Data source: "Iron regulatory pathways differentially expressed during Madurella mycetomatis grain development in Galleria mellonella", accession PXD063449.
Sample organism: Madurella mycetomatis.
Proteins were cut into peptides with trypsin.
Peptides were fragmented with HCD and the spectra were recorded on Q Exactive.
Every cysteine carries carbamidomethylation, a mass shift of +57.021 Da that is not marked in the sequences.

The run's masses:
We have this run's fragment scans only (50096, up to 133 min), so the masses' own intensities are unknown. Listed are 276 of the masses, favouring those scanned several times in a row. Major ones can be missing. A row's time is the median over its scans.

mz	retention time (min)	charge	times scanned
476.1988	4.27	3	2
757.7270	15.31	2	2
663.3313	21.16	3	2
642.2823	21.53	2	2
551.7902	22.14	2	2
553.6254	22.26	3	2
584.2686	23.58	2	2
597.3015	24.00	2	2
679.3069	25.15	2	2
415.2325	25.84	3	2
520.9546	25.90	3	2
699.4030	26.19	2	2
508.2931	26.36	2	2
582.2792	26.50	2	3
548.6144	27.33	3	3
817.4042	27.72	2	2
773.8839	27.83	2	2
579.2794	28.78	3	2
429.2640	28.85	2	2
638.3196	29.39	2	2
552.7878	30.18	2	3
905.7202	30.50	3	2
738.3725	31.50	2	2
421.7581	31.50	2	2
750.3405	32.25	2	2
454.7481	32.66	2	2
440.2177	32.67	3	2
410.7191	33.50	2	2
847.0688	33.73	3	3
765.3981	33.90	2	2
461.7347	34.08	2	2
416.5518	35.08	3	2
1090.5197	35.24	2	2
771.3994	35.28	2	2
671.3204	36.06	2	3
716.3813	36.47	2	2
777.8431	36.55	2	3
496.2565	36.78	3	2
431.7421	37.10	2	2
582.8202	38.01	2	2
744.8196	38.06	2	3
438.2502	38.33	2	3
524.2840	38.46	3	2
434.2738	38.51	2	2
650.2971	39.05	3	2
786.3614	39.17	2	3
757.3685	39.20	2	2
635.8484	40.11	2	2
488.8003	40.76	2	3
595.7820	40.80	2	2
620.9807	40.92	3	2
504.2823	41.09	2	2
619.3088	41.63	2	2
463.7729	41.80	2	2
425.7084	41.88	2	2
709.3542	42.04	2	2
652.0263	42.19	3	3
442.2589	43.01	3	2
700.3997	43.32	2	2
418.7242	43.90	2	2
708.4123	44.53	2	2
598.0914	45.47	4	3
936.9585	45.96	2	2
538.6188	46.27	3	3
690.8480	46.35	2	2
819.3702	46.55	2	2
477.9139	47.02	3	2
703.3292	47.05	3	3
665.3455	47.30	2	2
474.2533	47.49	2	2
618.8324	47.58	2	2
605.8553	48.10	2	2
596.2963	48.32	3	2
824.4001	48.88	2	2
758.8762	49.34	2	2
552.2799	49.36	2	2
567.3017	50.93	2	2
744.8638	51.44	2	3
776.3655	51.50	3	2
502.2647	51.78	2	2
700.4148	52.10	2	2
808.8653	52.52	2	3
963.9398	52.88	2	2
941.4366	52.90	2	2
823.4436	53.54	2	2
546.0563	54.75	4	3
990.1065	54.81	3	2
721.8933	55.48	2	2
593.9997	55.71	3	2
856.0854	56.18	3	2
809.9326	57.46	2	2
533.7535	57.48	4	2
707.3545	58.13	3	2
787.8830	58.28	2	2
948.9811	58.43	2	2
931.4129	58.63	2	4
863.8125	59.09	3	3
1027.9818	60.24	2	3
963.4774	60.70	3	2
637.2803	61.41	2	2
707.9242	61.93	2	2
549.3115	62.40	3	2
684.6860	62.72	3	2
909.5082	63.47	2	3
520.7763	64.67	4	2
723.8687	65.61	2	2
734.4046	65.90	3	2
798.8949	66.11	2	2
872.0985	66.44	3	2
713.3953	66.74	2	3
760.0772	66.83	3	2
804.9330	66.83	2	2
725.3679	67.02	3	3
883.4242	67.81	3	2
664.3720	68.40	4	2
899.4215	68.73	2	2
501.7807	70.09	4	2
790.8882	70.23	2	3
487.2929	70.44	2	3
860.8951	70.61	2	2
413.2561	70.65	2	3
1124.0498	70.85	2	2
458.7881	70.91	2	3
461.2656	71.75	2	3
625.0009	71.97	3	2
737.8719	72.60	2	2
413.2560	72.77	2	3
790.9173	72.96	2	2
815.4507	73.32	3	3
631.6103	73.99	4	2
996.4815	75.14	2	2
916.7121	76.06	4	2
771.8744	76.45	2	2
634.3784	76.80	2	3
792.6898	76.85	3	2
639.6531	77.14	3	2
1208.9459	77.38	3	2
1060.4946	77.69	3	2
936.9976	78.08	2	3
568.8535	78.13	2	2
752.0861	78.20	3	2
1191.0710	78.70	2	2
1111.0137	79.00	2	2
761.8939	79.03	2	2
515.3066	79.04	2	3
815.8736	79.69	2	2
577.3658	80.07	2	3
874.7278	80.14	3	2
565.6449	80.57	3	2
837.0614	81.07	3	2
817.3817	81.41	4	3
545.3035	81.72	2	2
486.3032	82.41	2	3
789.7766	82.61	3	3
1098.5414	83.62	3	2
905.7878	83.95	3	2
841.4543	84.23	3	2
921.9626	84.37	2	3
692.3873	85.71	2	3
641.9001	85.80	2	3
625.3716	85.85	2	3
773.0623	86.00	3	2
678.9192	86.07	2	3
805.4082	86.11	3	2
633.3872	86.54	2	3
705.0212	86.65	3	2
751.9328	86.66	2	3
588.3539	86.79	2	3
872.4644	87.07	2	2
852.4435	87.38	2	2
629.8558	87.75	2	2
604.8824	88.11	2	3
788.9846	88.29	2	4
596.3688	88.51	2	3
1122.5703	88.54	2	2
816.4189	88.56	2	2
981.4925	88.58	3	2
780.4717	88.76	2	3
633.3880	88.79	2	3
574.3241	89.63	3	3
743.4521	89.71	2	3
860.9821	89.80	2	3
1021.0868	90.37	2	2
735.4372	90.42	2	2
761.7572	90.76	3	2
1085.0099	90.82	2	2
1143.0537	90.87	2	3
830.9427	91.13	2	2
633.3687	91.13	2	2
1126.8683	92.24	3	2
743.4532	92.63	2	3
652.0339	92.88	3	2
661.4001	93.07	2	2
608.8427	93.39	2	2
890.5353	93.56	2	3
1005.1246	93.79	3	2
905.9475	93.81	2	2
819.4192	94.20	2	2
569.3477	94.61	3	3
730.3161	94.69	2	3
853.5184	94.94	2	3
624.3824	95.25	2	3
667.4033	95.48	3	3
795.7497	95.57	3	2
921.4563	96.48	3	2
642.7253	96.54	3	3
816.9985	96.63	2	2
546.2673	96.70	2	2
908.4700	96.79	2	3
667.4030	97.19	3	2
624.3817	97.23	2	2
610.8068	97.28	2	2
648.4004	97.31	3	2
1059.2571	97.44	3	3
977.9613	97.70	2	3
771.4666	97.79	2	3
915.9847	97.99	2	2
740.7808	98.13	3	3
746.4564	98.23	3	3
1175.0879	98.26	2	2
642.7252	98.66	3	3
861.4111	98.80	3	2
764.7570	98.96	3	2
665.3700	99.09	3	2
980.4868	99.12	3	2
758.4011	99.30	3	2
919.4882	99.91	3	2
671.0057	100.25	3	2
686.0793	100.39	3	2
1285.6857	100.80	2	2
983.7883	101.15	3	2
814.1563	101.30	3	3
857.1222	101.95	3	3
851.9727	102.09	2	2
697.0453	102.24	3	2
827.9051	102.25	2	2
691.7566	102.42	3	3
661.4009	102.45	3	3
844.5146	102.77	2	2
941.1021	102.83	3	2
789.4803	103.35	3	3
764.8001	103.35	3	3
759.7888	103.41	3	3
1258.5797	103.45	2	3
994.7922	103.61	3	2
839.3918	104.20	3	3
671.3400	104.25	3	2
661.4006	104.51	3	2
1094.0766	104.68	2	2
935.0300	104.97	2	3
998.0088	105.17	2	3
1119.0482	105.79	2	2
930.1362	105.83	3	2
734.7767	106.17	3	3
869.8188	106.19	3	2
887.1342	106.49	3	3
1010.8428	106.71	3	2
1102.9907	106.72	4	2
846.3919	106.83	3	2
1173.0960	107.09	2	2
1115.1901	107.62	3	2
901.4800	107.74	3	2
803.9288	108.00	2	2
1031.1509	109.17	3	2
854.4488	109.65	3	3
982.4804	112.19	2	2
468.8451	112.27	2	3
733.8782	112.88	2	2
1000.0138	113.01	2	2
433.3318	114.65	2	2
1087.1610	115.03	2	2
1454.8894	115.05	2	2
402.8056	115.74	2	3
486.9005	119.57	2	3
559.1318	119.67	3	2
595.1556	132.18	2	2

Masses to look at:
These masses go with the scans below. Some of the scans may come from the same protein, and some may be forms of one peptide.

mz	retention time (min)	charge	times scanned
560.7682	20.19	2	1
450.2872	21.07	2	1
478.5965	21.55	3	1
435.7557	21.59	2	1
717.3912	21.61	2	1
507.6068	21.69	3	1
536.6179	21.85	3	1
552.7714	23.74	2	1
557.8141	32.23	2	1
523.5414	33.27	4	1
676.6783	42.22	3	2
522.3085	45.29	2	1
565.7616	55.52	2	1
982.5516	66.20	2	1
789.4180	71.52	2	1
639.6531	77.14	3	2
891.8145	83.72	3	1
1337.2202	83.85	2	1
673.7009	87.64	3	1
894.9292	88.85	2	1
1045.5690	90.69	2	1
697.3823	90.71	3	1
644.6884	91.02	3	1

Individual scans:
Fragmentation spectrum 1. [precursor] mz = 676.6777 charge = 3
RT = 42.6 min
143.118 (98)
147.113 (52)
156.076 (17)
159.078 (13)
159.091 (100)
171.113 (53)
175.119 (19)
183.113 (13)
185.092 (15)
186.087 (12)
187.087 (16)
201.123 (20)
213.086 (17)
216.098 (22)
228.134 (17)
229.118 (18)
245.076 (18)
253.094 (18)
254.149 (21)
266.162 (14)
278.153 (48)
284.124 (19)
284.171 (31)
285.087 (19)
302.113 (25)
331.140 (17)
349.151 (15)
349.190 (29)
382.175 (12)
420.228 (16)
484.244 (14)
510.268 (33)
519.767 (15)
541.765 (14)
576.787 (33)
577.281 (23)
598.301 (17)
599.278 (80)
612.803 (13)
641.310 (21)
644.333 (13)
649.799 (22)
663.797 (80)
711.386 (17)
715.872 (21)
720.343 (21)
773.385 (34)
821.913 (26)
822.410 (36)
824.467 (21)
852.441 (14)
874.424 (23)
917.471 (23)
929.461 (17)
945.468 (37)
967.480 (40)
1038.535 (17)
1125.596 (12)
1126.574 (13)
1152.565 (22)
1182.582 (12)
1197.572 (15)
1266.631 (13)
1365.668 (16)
Plausible peptides:
* AVTNPDAVRAELDANAAAMK	90%
Protein: 5-methyltetrahydropteroyltriglutamate--homocysteine S-methyltransferase (MMYC01_210175, A0A175VRB1)
Peaks accounted for:
143.118 → a2
171.113 → b2
147.113 → y1
278.153 → y2
822.410 → y16++ M+1
773.385 → y15++
349.190 → y3
821.913 → y16++
715.872 → y14++
254.149 → b3-H2O
284.124 → int PDA
929.461 → y18++
420.228 → y4

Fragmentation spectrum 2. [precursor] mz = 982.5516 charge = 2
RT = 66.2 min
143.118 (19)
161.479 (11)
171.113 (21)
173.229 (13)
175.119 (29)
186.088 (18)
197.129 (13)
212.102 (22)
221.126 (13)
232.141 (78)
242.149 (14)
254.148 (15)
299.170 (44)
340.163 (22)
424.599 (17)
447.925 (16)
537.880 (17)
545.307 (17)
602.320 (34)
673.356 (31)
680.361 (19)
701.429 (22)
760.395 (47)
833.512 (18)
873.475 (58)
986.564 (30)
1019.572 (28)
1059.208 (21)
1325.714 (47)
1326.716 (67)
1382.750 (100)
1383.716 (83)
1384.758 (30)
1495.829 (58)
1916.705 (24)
Plausible peptides:
* AVIGQLGPNQILSAGVVDGR	99%
Protein: 5-methyltetrahydropteroyltriglutamate--homocysteine S-methyltransferase (MMYC01_210175, A0A175VRB1)
Peaks accounted for:
1382.750 → y14
232.141 → y2
1326.716 → y13 M+1
1495.829 → y15
873.475 → y9
760.395 → y8
1325.714 → y13
299.170 → int IGQ
602.320 → y6
673.356 → y7
986.564 → y10
175.119 → y1
340.163 → int PNQ
212.102 → int PN
171.113 → b2
143.118 → a2
186.088 → int GQ
545.307 → y5
242.149 → int QL

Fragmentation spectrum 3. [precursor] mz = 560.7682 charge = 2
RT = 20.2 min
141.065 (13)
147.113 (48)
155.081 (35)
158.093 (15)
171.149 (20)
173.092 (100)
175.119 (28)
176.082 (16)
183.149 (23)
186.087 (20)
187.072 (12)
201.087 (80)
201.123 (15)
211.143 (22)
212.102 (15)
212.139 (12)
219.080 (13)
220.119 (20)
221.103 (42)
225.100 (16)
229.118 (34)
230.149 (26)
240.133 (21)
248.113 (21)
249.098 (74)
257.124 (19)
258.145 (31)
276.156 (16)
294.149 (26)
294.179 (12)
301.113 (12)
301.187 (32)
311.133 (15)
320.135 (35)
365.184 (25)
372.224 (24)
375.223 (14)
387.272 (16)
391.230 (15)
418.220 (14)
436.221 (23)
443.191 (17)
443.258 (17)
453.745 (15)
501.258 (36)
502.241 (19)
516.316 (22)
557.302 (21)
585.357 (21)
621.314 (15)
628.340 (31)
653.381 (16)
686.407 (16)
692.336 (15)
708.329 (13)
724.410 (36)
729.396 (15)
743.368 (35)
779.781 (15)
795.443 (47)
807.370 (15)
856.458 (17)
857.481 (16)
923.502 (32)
Plausible peptides:
* AELDANAAAM[Oxidation]K	99%
Protein: 5-methyltetrahydropteroyltriglutamate--homocysteine S-methyltransferase (MMYC01_210175, A0A175VRB1)
Peaks accounted for:
173.092 → a2
201.087 → b2
147.113 → y1
743.368 → y8-CH4SO
301.187 → y3-CH4SO
628.340 → y7-CH4SO
230.149 → y2-CH4SO
294.149 → y2
365.184 → y3
372.224 → y4-CH4SO
436.221 → y4
557.302 → y6-CH4SO
257.124 → int ANA
443.258 → y5-CH4SO
807.370 → y8
692.336 → y7
301.113 → int DAN
Probably mixed in: VVQAAHEVIR (2+), giving y1 175.119, y3 387.272, y4 516.316, y6 724.410, y7 795.443, y8 923.502

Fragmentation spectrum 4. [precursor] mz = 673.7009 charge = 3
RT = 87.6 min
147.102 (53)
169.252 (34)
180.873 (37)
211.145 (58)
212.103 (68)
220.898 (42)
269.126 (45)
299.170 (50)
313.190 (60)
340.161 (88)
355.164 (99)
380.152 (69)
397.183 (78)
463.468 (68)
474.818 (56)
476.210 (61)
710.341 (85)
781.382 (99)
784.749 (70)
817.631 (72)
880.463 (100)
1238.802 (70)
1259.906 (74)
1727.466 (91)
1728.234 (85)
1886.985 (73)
Plausible peptides:
* NPEQLQAVIGQLGPNQILS	60%
Protein: 5-methyltetrahydropteroyltriglutamate--homocysteine S-methyltransferase (MMYC01_210175, A0A175VRB1), if the peptide is right
Peaks accounted for:
880.463 → b8
781.382 → b7
710.341 → b6
212.103 → b2

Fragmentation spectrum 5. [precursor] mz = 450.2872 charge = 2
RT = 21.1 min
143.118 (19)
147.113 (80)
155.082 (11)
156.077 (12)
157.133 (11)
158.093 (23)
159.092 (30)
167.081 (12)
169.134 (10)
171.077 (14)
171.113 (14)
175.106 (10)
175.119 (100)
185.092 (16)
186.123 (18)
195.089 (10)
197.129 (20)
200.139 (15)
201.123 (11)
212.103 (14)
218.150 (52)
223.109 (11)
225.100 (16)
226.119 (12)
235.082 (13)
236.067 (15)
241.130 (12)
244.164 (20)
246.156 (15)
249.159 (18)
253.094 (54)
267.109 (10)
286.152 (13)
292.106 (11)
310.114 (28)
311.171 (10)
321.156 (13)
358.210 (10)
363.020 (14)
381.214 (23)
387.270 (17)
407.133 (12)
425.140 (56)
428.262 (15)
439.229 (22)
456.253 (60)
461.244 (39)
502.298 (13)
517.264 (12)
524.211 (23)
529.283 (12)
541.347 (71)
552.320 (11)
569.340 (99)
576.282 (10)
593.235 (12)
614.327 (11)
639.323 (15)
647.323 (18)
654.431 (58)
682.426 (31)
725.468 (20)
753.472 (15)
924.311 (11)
Plausible peptides:
* REVAILAK	98%
Protein: 5-methyltetrahydropteroyltriglutamate--homocysteine S-methyltransferase (MMYC01_210175, A0A175VRB1)
Peaks accounted for:
569.340 → b5
147.113 → y1
541.347 → a5
456.253 → b4
654.431 → a6
218.150 → y2
682.426 → b6
439.229 → b4-NH3
200.139 → y2-H2O
428.262 → a4
286.152 → b2
201.123 → y2-NH3
552.320 → b5-NH3

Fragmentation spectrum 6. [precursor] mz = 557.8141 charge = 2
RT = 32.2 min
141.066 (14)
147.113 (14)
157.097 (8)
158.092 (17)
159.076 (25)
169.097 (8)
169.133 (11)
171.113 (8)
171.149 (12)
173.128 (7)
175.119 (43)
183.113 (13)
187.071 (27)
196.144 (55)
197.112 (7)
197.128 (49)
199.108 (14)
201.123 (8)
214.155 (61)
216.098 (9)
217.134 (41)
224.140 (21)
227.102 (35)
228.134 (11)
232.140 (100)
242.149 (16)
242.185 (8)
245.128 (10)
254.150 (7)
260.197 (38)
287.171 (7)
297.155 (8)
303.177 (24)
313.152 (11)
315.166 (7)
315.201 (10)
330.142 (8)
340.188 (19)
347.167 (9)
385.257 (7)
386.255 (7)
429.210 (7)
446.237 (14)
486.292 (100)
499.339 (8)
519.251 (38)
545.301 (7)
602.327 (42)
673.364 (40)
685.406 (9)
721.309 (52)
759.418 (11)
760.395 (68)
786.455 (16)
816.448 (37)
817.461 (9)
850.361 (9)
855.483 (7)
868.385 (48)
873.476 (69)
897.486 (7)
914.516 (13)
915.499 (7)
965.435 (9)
Compared with scan 2, this peptide measures about 849.47 Da lighter. Recurring here: scan 2's y1, y2, y5, y6, y7, y8 and y9.
Plausible peptides:
* QILSAGVVDGR	99%
Protein: 5-methyltetrahydropteroyltriglutamate--homocysteine S-methyltransferase (MMYC01_210175, A0A175VRB1)
Peaks accounted for:
232.140 → y2
873.476 → y9
760.395 → y8
214.155 → a2
175.119 → y1
602.327 → y6
673.364 → y7
224.140 → b2-H2O
158.092 → y1-NH3
242.149 → b2
446.237 → y4
228.134 → int AGV
347.167 → y3
216.098 → int SAG
330.142 → y3-NH3
429.210 → y4-NH3
545.301 → y5
315.166 → int SAGV

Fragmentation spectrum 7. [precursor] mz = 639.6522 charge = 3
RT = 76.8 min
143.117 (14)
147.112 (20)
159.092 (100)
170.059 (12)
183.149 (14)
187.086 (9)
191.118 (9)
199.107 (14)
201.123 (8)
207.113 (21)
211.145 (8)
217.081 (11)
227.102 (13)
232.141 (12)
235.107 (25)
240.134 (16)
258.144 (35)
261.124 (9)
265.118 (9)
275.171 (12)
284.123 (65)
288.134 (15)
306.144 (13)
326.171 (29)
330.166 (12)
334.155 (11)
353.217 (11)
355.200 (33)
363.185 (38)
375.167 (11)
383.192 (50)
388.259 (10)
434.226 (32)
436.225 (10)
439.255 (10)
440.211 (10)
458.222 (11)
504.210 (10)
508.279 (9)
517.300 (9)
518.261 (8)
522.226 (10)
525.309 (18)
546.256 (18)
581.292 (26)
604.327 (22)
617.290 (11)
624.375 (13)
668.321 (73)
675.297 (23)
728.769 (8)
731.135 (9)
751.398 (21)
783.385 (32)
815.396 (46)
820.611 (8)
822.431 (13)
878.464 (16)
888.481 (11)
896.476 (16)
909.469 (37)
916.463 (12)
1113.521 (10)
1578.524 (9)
Plausible peptides:
* KLPADVYEWFSFASEK	99%
Protein: 5-methyltetrahydropteroyltriglutamate--homocysteine S-methyltransferase (MMYC01_210175, A0A175VRB1)
Peaks accounted for:
159.092 → imm. W
668.321 → y6
284.123 → int PAD
383.192 → int PADV
815.396 → y7
363.185 → y3
258.144 → y2-H2O
434.226 → y4
581.292 → y5
675.297 → int PADVYE
147.112 → y1
546.256 → int PADVY
525.309 → b5
288.134 → int SFA-H2O
624.375 → b6
306.144 → int SFA
916.463 → b8
888.481 → a8
508.279 → b5-NH3

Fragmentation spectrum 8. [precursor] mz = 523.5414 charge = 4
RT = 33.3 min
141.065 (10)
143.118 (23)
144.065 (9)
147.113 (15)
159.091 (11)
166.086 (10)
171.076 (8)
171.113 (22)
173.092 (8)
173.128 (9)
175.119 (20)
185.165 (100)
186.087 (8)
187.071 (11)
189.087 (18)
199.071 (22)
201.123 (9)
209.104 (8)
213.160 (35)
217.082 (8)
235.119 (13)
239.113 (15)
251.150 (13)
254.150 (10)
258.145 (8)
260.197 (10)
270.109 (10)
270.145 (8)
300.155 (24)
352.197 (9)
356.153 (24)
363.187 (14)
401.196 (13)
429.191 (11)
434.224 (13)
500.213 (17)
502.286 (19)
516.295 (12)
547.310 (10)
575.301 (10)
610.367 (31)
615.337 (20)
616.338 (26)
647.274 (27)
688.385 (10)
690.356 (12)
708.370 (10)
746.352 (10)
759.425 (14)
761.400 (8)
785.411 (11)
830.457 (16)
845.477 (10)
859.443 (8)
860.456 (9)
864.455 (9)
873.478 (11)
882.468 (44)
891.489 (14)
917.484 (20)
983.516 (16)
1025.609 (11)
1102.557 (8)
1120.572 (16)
Plausible peptides:
* VIVATSSSLLHTPHTLASEK	90%
Protein: 5-methyltetrahydropteroyltriglutamate--homocysteine S-methyltransferase (MMYC01_210175, A0A175VRB1)
Peaks accounted for:
185.165 → a2
882.468 → y8
213.160 → b2
1120.572 → y10
983.516 → y9
147.113 → y1
363.187 → y3
434.224 → y4
785.411 → y7
547.310 → y5
864.455 → y8-H2O
352.197 → int LHT
258.145 → y2-H2O
1102.557 → y10-H2O
209.104 → y4-NH3++
173.092 → y3-H2O++

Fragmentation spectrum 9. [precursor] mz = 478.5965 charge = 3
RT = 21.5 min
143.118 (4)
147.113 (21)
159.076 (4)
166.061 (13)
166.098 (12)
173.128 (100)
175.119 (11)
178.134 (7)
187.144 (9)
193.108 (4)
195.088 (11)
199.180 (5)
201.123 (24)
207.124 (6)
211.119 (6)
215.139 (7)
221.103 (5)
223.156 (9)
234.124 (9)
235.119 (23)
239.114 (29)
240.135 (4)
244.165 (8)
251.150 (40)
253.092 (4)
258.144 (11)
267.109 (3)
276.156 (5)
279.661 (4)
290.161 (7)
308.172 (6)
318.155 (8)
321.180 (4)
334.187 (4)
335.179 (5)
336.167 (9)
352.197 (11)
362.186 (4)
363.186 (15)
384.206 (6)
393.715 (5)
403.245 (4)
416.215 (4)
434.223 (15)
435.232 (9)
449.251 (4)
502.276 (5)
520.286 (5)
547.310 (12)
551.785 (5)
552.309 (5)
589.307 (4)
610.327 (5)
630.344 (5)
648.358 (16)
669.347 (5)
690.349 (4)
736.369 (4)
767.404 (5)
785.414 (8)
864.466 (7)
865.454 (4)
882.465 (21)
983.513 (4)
Relative to scan 8, this peptide measures about 657.37 Da lighter. Shared peaks include scan 8's y1, y3, y4, y5, y7, y8 and y9.
Plausible peptides:
* SLLHTPHTLASEK	99%
Protein: 5-methyltetrahydropteroyltriglutamate--homocysteine S-methyltransferase (MMYC01_210175, A0A175VRB1)
Peaks accounted for:
173.128 → a2
251.150 → int LH
239.114 → int HT
201.123 → b2
235.119 → int PH
882.465 → y8
147.113 → y1
648.358 → y6
434.223 → y4
363.186 → y3
547.310 → y5
258.144 → y2-H2O
352.197 → int LHT
435.232 → b8-H2O++
187.144 → int TL-CO
223.156 → int LH-CO
336.167 → int HTP
785.414 → y7
318.155 → int HTP-H2O
215.139 → int TL
864.466 → y8-H2O
384.206 → y7-H2O++
211.119 → int HT-CO
207.124 → int PH-CO
630.344 → y6-H2O
520.286 → int PHTLA
221.103 → int HT-H2O
552.309 → b5
276.156 → y2
551.785 → y10-H2O++
767.404 → y7-H2O
393.715 → b7++
334.187 → int LHT-H2O
159.076 → int AS
983.513 → y9
416.215 → y4-H2O
449.251 → int LHTP

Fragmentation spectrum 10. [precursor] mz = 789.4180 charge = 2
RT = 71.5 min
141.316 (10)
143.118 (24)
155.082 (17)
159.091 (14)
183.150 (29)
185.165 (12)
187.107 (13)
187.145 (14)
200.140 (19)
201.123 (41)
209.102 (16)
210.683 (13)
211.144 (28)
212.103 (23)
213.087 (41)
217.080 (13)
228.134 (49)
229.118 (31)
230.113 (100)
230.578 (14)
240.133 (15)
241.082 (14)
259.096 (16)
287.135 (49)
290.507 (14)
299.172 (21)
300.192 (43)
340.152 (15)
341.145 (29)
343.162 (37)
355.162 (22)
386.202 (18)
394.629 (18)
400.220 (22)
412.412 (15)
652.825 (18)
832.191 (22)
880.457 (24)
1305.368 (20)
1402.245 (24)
Plausible peptides:
* NPEQLQAVIGQLGPN	90%
Protein: 5-methyltetrahydropteroyltriglutamate--homocysteine S-methyltransferase (MMYC01_210175, A0A175VRB1)
Peaks accounted for:
230.113 → y2
287.135 → y3
213.087 → y2-NH3
341.145 → b3
880.457 → b8
212.103 → b2
400.220 → y4
355.162 → int PEQ
299.172 → int QAV

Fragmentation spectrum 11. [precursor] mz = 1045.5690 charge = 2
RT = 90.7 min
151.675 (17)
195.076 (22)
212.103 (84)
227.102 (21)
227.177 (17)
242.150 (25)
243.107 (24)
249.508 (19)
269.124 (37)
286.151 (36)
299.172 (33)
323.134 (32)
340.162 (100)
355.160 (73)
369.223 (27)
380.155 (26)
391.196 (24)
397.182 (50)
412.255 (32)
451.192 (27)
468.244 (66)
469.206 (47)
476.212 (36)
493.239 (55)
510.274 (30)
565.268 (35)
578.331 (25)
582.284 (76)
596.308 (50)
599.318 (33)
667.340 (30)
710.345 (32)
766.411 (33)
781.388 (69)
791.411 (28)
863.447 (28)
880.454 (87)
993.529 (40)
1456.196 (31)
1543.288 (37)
Plausible peptides:
* NPEQLQAVIGQLGPNQILSA	85%
Protein: 5-methyltetrahydropteroyltriglutamate--homocysteine S-methyltransferase (MMYC01_210175, A0A175VRB1)
Peaks accounted for:
340.162 → int PNQ
880.454 → b8
212.103 → b2
582.284 → b5
355.160 → int PEQ
781.388 → b7
468.244 → int PEQL
397.182 → int GPNQ
596.308 → int PEQLQ
469.206 → b4
993.529 → b9
269.124 → int GPN
565.268 → b5-NH3
299.172 → int QAV
323.134 → b3-H2O
412.255 → int LQAV
710.345 → b6
667.340 → int PEQLQA
451.192 → b4-H2O
195.076 → b2-NH3

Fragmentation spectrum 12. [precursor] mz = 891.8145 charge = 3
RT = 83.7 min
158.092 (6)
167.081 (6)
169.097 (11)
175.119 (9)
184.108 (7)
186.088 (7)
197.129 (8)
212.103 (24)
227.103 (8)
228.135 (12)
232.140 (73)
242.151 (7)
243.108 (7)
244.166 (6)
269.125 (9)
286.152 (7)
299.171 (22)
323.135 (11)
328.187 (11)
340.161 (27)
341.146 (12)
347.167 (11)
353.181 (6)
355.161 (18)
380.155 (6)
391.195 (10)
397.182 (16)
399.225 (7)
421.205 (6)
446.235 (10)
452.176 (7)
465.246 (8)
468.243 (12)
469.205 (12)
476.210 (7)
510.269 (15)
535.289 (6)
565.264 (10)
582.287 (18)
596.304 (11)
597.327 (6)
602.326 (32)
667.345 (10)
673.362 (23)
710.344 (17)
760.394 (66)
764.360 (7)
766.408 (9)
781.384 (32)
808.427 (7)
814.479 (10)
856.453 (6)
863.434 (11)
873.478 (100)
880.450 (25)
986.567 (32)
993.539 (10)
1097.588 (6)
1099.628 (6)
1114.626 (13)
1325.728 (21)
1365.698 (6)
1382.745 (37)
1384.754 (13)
Against scan 11, this peptide measures about 583.30 Da heavier. The peaks in common include that scan's b2, b4, b5, b6, b7, b8 and b9.
Plausible peptides:
* NPEQLQAVIGQLGPNQILSAGVVDGR	99%
Protein: 5-methyltetrahydropteroyltriglutamate--homocysteine S-methyltransferase (MMYC01_210175, A0A175VRB1)
Peaks accounted for:
873.478 → y9
232.140 → y2
760.394 → y8
1382.745 → y14
986.567 → y10
781.384 → b7
602.326 → y6
340.161 → int PNQ
880.450 → b8
212.103 → b2
673.362 → y7
299.171 → int QAV
1325.728 → y13
582.287 → b5
355.161 → int PEQ
710.344 → b6
397.182 → int GPNQ
1114.626 → y11
469.205 → b4
468.243 → int PEQL
341.146 → b3
228.135 → int AGV
323.135 → b3-H2O
596.304 → int PEQLQ
347.167 → y3
863.434 → b8-NH3
446.235 → y4
993.539 → b9
667.345 → int PEQLQA
565.264 → b5-NH3
175.119 → y1
269.125 → int GPN
227.103 → int PE
452.176 → b4-NH3
243.108 → int NQ
764.360 → b7-NH3
242.151 → int QL
186.088 → int GQ
184.108 → a2
1365.698 → y14-NH3
1097.588 → y11-NH3
856.453 → y9-NH3
158.092 → y1-NH3

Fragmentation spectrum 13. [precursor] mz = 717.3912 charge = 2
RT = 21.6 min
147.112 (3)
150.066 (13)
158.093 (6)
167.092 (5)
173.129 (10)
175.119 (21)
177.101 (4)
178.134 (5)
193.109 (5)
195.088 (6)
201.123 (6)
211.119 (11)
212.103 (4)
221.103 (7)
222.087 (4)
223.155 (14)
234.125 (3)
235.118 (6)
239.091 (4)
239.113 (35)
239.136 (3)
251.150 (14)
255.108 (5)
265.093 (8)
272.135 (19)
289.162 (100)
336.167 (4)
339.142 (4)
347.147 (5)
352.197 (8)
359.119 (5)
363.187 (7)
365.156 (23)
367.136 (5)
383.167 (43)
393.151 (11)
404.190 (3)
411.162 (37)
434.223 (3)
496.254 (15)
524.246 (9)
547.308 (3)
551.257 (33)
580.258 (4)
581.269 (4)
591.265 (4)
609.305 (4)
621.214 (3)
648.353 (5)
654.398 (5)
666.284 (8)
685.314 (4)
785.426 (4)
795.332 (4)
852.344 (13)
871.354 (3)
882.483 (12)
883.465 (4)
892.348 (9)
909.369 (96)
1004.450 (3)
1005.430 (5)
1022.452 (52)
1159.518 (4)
The same neutral mass as scan 9, at another charge and at about the same time. Shared peaks include scan 9's b2, y1, y3, y4, y5, y6 and y7.
Plausible peptides:
* SLLHTPHTLASEK	80%
Protein: 5-methyltetrahydropteroyltriglutamate--homocysteine S-methyltransferase (MMYC01_210175, A0A175VRB1), if the peptide is right
Peaks accounted for:
173.129 → a2
363.187 → y3
201.123 → b2
648.353 → y6
785.426 → y7
547.308 → y5
147.112 → y1
434.223 → y4

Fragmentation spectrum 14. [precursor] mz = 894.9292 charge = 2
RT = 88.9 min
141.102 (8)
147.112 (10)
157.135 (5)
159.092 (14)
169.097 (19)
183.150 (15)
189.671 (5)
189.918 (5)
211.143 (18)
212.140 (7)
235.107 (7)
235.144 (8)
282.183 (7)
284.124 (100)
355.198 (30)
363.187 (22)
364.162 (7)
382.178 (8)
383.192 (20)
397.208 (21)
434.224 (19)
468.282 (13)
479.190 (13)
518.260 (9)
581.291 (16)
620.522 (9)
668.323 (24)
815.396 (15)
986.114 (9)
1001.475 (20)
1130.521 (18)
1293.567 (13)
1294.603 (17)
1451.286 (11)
Compared with scan 7, this peptide measures about 128.09 Da lighter. Recurring here: scan 7's y1, y3, y4, y5, y6 and y7. Moved by the same mass: that scan's b5 to 397.208 (b4 here).
Plausible peptides:
* LPADVYEWFSFASEK	99%
Protein: 5-methyltetrahydropteroyltriglutamate--homocysteine S-methyltransferase (MMYC01_210175, A0A175VRB1)
Peaks accounted for:
284.124 → int PAD
668.323 → y6
363.187 → y3
397.208 → b4
383.192 → int PADV
1001.475 → y8
434.224 → y4
169.097 → int PA
1130.521 → y9
211.143 → b2
581.291 → y5
183.150 → a2
815.396 → y7
159.092 → imm. W
479.190 → int YEW
1293.567 → y10
147.112 → y1
382.178 → int FSF
141.102 → int PA-CO
235.107 → int FS
282.183 → b3

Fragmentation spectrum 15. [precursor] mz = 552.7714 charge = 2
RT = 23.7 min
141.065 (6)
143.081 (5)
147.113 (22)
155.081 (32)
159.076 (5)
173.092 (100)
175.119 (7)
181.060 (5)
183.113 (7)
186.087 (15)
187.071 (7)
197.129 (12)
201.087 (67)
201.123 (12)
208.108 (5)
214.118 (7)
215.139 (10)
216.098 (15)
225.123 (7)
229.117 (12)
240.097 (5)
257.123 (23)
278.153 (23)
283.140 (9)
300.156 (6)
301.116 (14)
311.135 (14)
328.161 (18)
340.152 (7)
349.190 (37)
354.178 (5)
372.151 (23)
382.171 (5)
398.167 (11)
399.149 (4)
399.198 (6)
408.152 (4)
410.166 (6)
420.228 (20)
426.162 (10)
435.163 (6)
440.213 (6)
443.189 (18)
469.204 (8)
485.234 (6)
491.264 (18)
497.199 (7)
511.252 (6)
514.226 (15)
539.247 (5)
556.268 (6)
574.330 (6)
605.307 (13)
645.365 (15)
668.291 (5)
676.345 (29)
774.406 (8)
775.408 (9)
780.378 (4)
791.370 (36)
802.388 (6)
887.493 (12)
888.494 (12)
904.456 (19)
Relative to scan 3, the neutral mass is about 15.99 Da lighter. Shared peaks include scan 3's b2 and y1. Moved by the same mass: scan 3's y2 to 278.153, y3 to 349.190, y4 to 420.228, y7 to 676.345, y8 to 791.370.
Plausible peptides:
* AELDANAAAMK	99%
Protein: 5-methyltetrahydropteroyltriglutamate--homocysteine S-methyltransferase (MMYC01_210175, A0A175VRB1)
Peaks accounted for:
173.092 → a2
201.087 → b2
349.190 → y3
791.370 → y8
676.345 → y7
278.153 → y2
257.123 → int ANA
372.151 → int DANA
147.113 → y1
420.228 → y4
904.456 → y9
491.264 → y5
328.161 → int ANAA
186.087 → int AN
301.116 → int DAN
605.307 → y6
229.117 → int LD
201.123 → int LD-CO
187.071 → int DA
214.118 → int AAA
300.156 → int LDA
159.076 → int DA-CO
143.081 → int AA
668.291 → b7-NH3

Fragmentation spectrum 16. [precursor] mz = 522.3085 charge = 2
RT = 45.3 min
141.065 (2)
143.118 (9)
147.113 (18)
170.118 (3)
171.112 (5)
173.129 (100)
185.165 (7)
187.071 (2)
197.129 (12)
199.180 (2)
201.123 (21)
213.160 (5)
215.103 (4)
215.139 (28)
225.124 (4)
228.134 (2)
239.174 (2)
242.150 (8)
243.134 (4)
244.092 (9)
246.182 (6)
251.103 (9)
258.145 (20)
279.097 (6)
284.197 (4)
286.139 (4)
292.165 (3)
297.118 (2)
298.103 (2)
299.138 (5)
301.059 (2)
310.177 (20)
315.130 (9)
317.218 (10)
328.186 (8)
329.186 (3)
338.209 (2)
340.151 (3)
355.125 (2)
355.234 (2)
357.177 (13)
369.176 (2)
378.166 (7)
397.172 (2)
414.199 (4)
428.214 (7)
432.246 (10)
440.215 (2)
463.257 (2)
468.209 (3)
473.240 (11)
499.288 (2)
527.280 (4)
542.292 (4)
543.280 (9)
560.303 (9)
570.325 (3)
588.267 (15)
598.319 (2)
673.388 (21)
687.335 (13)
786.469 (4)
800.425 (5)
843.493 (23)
Plausible peptides:
* SLGLLQDAVK	99%
Protein: 5-methyltetrahydropteroyltriglutamate--homocysteine S-methyltransferase (MMYC01_210175, A0A175VRB1)
Peaks accounted for:
173.129 → a2
843.493 → y8
201.123 → b2
673.388 → y6
258.145 → b3
147.113 → y1
357.177 → int LQD
317.218 → y3
432.246 → y4
244.092 → int QD
543.280 → y5-NH3
560.303 → y5
143.118 → int LG-CO
315.130 → int QDA
242.150 → int LQ
428.214 → int LQDA
246.182 → y2
171.112 → int LG
286.139 → int DAV
284.197 → int LGL
542.292 → y5-H2O
786.469 → y7
414.199 → int QDAV
187.071 → int DA
355.234 → int LLQ

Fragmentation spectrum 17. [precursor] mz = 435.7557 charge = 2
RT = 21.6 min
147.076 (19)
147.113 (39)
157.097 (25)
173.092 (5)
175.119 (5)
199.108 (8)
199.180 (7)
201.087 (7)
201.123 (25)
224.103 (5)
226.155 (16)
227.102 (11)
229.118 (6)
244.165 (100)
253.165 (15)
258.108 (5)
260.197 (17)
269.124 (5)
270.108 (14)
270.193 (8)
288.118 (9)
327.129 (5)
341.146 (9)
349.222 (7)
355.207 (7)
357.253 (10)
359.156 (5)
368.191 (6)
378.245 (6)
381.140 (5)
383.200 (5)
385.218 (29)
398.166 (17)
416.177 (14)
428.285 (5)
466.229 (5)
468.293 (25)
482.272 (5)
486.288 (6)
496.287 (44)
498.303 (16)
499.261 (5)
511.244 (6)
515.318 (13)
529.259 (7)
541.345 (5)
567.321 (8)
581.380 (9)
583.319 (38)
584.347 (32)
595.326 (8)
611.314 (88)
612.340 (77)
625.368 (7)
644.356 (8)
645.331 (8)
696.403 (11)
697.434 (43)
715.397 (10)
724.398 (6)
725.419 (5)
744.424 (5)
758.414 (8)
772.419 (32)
Plausible peptides:
* DLRPEIK	98%
Protein: 5-methyltetrahydropteroyltriglutamate--homocysteine S-methyltransferase (MMYC01_210175, A0A175VRB1)
Peaks accounted for:
611.314 → b5
496.287 → int LRPE
147.113 → y1
583.319 → a5
385.218 → b3
201.123 → a2
260.197 → y2
696.403 → a6
625.368 → y5-NH3
368.191 → b3-NH3
486.288 → y4
378.245 → y6++
229.118 → b2
724.398 → b6
482.272 → b4

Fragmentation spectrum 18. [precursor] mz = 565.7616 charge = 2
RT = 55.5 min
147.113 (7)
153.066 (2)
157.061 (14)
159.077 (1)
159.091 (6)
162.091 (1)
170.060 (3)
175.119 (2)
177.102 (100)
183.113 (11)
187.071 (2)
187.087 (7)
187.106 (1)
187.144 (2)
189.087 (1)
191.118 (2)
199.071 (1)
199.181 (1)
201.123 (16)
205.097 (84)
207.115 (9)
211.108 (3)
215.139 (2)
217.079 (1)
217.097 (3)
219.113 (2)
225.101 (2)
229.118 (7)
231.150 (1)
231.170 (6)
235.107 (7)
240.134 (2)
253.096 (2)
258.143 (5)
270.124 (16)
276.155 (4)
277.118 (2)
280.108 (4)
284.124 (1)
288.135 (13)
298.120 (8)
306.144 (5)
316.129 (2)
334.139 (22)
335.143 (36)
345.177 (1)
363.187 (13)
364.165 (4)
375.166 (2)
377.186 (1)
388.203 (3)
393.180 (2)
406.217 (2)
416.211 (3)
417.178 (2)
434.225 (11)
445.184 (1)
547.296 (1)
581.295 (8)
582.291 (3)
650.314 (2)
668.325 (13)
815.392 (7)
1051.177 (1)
Against scan 14, this peptide measures about 658.34 Da lighter. Recurring here: scan 14's y1, y3, y4, y5, y6 and y7.
Plausible peptides:
* EWFSFASEK	99%
Protein: 5-methyltetrahydropteroyltriglutamate--homocysteine S-methyltransferase (MMYC01_210175, A0A175VRB1)
Peaks accounted for:
288.135 → a2
363.187 → y3
668.325 → y6
434.225 → y4
298.120 → b2-H2O
581.295 → y5
815.392 → y7
147.113 → y1
159.091 → imm. W
306.144 → int SFA
258.143 → y2-H2O
276.155 → y2
416.211 → y4-H2O
316.129 → b2
393.180 → int SFAS
650.314 → y6-H2O
445.184 → b3-H2O
345.177 → y3-H2O

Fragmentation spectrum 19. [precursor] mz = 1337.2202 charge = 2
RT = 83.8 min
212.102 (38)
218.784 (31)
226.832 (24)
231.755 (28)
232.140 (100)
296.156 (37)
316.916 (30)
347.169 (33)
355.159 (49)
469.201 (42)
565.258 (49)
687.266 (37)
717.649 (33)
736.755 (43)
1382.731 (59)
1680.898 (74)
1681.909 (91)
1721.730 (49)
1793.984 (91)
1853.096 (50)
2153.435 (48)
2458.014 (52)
The same neutral mass as scan 12, at another charge and at about the same time. The peaks in common include scan 12's b2, b4, y2, y3 and y14.
Plausible peptides:
* NPEQLQAVIGQLGPNQILSAGVVDGR	90%
Protein: 5-methyltetrahydropteroyltriglutamate--homocysteine S-methyltransferase (MMYC01_210175, A0A175VRB1)
Peaks accounted for:
232.140 → y2
1681.909 → y17 M+1
1793.984 → y18
1680.898 → y17
1382.731 → y14
355.159 → int PEQ
565.258 → b5-NH3
469.201 → b4
212.102 → b2
347.169 → y3

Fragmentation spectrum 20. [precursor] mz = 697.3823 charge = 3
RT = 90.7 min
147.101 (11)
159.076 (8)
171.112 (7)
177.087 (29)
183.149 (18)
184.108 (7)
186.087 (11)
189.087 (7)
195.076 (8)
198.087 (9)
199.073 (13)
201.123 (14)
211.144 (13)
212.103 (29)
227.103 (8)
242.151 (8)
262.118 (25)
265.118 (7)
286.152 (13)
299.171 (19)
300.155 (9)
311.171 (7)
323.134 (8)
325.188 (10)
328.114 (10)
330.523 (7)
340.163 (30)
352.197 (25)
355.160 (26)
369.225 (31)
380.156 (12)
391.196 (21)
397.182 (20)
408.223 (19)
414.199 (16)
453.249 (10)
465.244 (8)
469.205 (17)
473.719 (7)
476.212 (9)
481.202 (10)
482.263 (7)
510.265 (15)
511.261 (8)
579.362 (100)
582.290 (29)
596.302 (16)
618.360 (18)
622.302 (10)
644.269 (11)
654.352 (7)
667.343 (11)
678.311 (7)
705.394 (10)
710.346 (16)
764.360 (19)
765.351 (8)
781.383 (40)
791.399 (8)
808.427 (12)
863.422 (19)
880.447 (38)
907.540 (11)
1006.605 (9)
Same neutral mass as scan 11, in a different charge state and at about the same time. Recurring here: scan 11's b2, b4, b5, b6, b7 and b8.
Plausible peptides:
* NPEQLQAVIGQLGPNQILSA	90%
Protein: 5-methyltetrahydropteroyltriglutamate--homocysteine S-methyltransferase (MMYC01_210175, A0A175VRB1)
Peaks accounted for:
781.383 → b7
880.447 → b8
340.163 → int PNQ
582.290 → b5
177.087 → y2
212.103 → b2
355.160 → int PEQ
397.182 → int GPNQ
764.360 → b7-NH3
299.171 → int QAV
863.422 → b8-NH3
469.205 → b4
710.346 → b6
596.302 → int PEQLQ
667.343 → int PEQLQA
453.249 → int PNQI
195.076 → b2-NH3
323.134 → b3-H2O
159.076 → y2-H2O
184.108 → a2

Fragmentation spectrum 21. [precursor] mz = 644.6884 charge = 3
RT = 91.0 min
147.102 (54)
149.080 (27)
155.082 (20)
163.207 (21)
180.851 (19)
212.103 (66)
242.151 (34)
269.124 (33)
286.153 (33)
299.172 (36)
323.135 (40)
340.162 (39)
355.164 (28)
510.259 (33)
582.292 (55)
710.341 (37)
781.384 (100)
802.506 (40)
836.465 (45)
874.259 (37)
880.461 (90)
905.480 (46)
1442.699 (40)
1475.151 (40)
Compared with scan 11, the neutral mass is about 158.08 Da lighter. Recurring here: scan 11's b2, b5, b6, b7 and b8.
Plausible peptides:
* NPEQLQAVIGQLGPNQIL	85%
Protein: 5-methyltetrahydropteroyltriglutamate--homocysteine S-methyltransferase (MMYC01_210175, A0A175VRB1)
Peaks accounted for:
781.384 → b7
880.461 → b8
212.103 → b2
582.292 → b5
323.135 → b3-H2O
340.162 → int PNQ
710.341 → b6
299.172 → int QAV
269.124 → int GPN
355.164 → int PEQ

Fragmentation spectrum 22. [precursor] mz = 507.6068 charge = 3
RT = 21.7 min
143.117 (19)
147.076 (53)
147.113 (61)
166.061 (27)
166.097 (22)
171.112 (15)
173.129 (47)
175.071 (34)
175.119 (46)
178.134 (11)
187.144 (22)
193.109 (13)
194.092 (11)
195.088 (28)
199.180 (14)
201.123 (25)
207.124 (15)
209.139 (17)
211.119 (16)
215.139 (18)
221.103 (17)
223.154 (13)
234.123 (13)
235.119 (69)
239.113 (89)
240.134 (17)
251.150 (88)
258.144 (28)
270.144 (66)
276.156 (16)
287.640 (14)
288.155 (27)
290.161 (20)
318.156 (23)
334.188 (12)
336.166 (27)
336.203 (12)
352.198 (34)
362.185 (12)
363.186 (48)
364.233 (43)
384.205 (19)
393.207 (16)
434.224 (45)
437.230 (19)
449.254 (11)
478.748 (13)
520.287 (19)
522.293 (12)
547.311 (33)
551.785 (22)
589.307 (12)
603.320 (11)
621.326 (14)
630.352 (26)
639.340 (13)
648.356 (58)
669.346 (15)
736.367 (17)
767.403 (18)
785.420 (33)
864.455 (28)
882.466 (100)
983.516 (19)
Compared with scan 9, the neutral mass is about 87.03 Da heavier. Shared peaks include scan 9's y2, y3, y4, y5, y6, y7, y8 and y9. Moved by the same mass, divided by the ion's charge: scan 9's b2 to 288.155 (b3 here), b5 to 639.340 (b6 here), b7++ to 437.230 (b8++ here).
Plausible peptides:
* SSLLHTPHTLASEK	99%
Protein: 5-methyltetrahydropteroyltriglutamate--homocysteine S-methyltransferase (MMYC01_210175, A0A175VRB1)
Peaks accounted for:
882.466 → y8
239.113 → int HT
251.150 → int LH
235.119 → int PH
270.144 → b3-H2O
147.113 → y1
648.356 → y6
147.076 → a2
363.186 → y3
173.129 → int SL-CO
434.224 → y4
364.233 → int LLH
175.071 → b2
352.198 → int LHT
785.420 → y7
547.311 → y5
864.455 → y8-H2O
258.144 → y2-H2O
336.166 → int HTP
288.155 → b3
630.352 → y6-H2O
201.123 → int SL
318.156 → int HTP-H2O
187.144 → int TL-CO
551.785 → y10-H2O++
520.287 → b5-H2O
437.230 → b8++
384.205 → y7-H2O++
983.516 → y9
767.403 → y7-H2O
215.139 → int TL
221.103 → int HT-H2O
211.119 → int HT-CO
276.156 → y2
393.207 → y7++
207.124 → int PH-CO
621.326 → b6-H2O
639.340 → b6
223.154 → int LH-CO
478.748 → b9-H2O++
334.188 → int LHT-H2O

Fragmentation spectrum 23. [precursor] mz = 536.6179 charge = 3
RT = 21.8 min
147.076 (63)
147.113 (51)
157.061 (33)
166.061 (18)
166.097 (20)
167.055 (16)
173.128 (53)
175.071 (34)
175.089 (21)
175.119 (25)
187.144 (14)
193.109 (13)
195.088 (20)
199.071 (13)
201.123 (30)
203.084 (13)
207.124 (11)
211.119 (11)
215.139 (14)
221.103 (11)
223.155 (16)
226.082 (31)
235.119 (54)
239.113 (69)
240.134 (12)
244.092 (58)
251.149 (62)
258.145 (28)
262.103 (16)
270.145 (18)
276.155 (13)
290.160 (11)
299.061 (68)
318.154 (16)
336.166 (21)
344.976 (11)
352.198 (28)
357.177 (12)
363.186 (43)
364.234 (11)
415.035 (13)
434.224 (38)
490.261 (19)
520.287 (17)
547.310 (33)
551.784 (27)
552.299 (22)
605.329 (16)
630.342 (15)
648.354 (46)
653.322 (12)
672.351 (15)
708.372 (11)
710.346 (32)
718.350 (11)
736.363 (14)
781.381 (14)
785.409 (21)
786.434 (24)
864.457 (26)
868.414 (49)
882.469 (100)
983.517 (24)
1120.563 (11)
Relative to scan 22, this peptide measures about 87.03 Da heavier. Recurring here: scan 22's y2, y3, y4, y5, y6, y7, y8 and y9.
Plausible peptides:
* SSSLLHTPHTLASEK	99%
Protein: 5-methyltetrahydropteroyltriglutamate--homocysteine S-methyltransferase (MMYC01_210175, A0A175VRB1)
Peaks accounted for:
882.469 → y8
239.113 → int HT
147.076 → a2
251.149 → int LH
244.092 → b3-H2O
235.119 → int PH
173.128 → int SL-CO
147.113 → y1
648.354 → y6
363.186 → y3
434.224 → y4
175.071 → b2
157.061 → b2-H2O
547.310 → y5
201.123 → int SL
258.145 → y2-H2O
352.198 → int LHT
551.784 → y10-H2O++
864.457 → y8-H2O
983.517 → y9
336.166 → int HTP
785.409 → y7
520.287 → int PHTLA
318.154 → int HTP-H2O
262.103 → b3
223.155 → int LH-CO
630.342 → y6-H2O
187.144 → int TL-CO
215.139 → int TL
276.155 → y2
357.177 → b4-H2O
221.103 → int HT-H2O
211.119 → int HT-CO
1120.563 → y10
207.124 → int PH-CO
708.372 → b7-H2O
364.234 → int LLH

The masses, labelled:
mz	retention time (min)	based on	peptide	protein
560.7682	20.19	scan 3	AELDANAAAM[Oxidation]K	5-methyltetrahydropteroyltriglutamate--homocysteine S-methyltransferase (A0A175VRB1)
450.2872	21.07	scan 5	REVAILAK	5-methyltetrahydropteroyltriglutamate--homocysteine S-methyltransferase (A0A175VRB1)
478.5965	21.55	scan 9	SLLHTPHTLASEK	5-methyltetrahydropteroyltriglutamate--homocysteine S-methyltransferase (A0A175VRB1)
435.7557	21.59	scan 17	DLRPEIK	5-methyltetrahydropteroyltriglutamate--homocysteine S-methyltransferase (A0A175VRB1)
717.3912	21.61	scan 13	SLLHTPHTLASEK (uncertain)	5-methyltetrahydropteroyltriglutamate--homocysteine S-methyltransferase (A0A175VRB1), if the peptide is right
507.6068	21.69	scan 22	SSLLHTPHTLASEK	5-methyltetrahydropteroyltriglutamate--homocysteine S-methyltransferase (A0A175VRB1)
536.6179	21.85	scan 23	SSSLLHTPHTLASEK	5-methyltetrahydropteroyltriglutamate--homocysteine S-methyltransferase (A0A175VRB1)
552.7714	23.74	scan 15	AELDANAAAMK	5-methyltetrahydropteroyltriglutamate--homocysteine S-methyltransferase (A0A175VRB1)
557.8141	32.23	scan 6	QILSAGVVDGR	5-methyltetrahydropteroyltriglutamate--homocysteine S-methyltransferase (A0A175VRB1)
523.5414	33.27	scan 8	VIVATSSSLLHTPHTLASEK	5-methyltetrahydropteroyltriglutamate--homocysteine S-methyltransferase (A0A175VRB1)
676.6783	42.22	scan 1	AVTNPDAVRAELDANAAAMK	5-methyltetrahydropteroyltriglutamate--homocysteine S-methyltransferase (A0A175VRB1)
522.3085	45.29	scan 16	SLGLLQDAVK	5-methyltetrahydropteroyltriglutamate--homocysteine S-methyltransferase (A0A175VRB1)
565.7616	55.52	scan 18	EWFSFASEK	5-methyltetrahydropteroyltriglutamate--homocysteine S-methyltransferase (A0A175VRB1)
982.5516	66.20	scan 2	AVIGQLGPNQILSAGVVDGR	5-methyltetrahydropteroyltriglutamate--homocysteine S-methyltransferase (A0A175VRB1)
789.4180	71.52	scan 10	NPEQLQAVIGQLGPN	5-methyltetrahydropteroyltriglutamate--homocysteine S-methyltransferase (A0A175VRB1)
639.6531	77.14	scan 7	KLPADVYEWFSFASEK	5-methyltetrahydropteroyltriglutamate--homocysteine S-methyltransferase (A0A175VRB1)
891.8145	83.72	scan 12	NPEQLQAVIGQLGPNQILSAGVVDGR	5-methyltetrahydropteroyltriglutamate--homocysteine S-methyltransferase (A0A175VRB1)
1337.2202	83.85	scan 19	NPEQLQAVIGQLGPNQILSAGVVDGR	5-methyltetrahydropteroyltriglutamate--homocysteine S-methyltransferase (A0A175VRB1)
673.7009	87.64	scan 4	NPEQLQAVIGQLGPNQILS (uncertain)	5-methyltetrahydropteroyltriglutamate--homocysteine S-methyltransferase (A0A175VRB1), if the peptide is right
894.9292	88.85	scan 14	LPADVYEWFSFASEK	5-methyltetrahydropteroyltriglutamate--homocysteine S-methyltransferase (A0A175VRB1)
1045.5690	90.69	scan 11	NPEQLQAVIGQLGPNQILSA	5-methyltetrahydropteroyltriglutamate--homocysteine S-methyltransferase (A0A175VRB1)
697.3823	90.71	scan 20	NPEQLQAVIGQLGPNQILSA	5-methyltetrahydropteroyltriglutamate--homocysteine S-methyltransferase (A0A175VRB1)
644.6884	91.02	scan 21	NPEQLQAVIGQLGPNQIL	5-methyltetrahydropteroyltriglutamate--homocysteine S-methyltransferase (A0A175VRB1)

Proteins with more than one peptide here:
- Scans 1, 2, 3, 5, 6, 7, 8, 9, 10, 11, 12, 14, 15, 16, 17, 18, 19, 20, 21, 22 and 23: 18 peptides of 5-methyltetrahydropteroyltriglutamate--homocysteine S-methyltransferase (MMYC01_210175, A0A175VRB1). These scans cover residues 216-222, 274-299, 309-318, 325-360 and 362-389 of its 768 residues. Scans 4 and 13 may belong here too.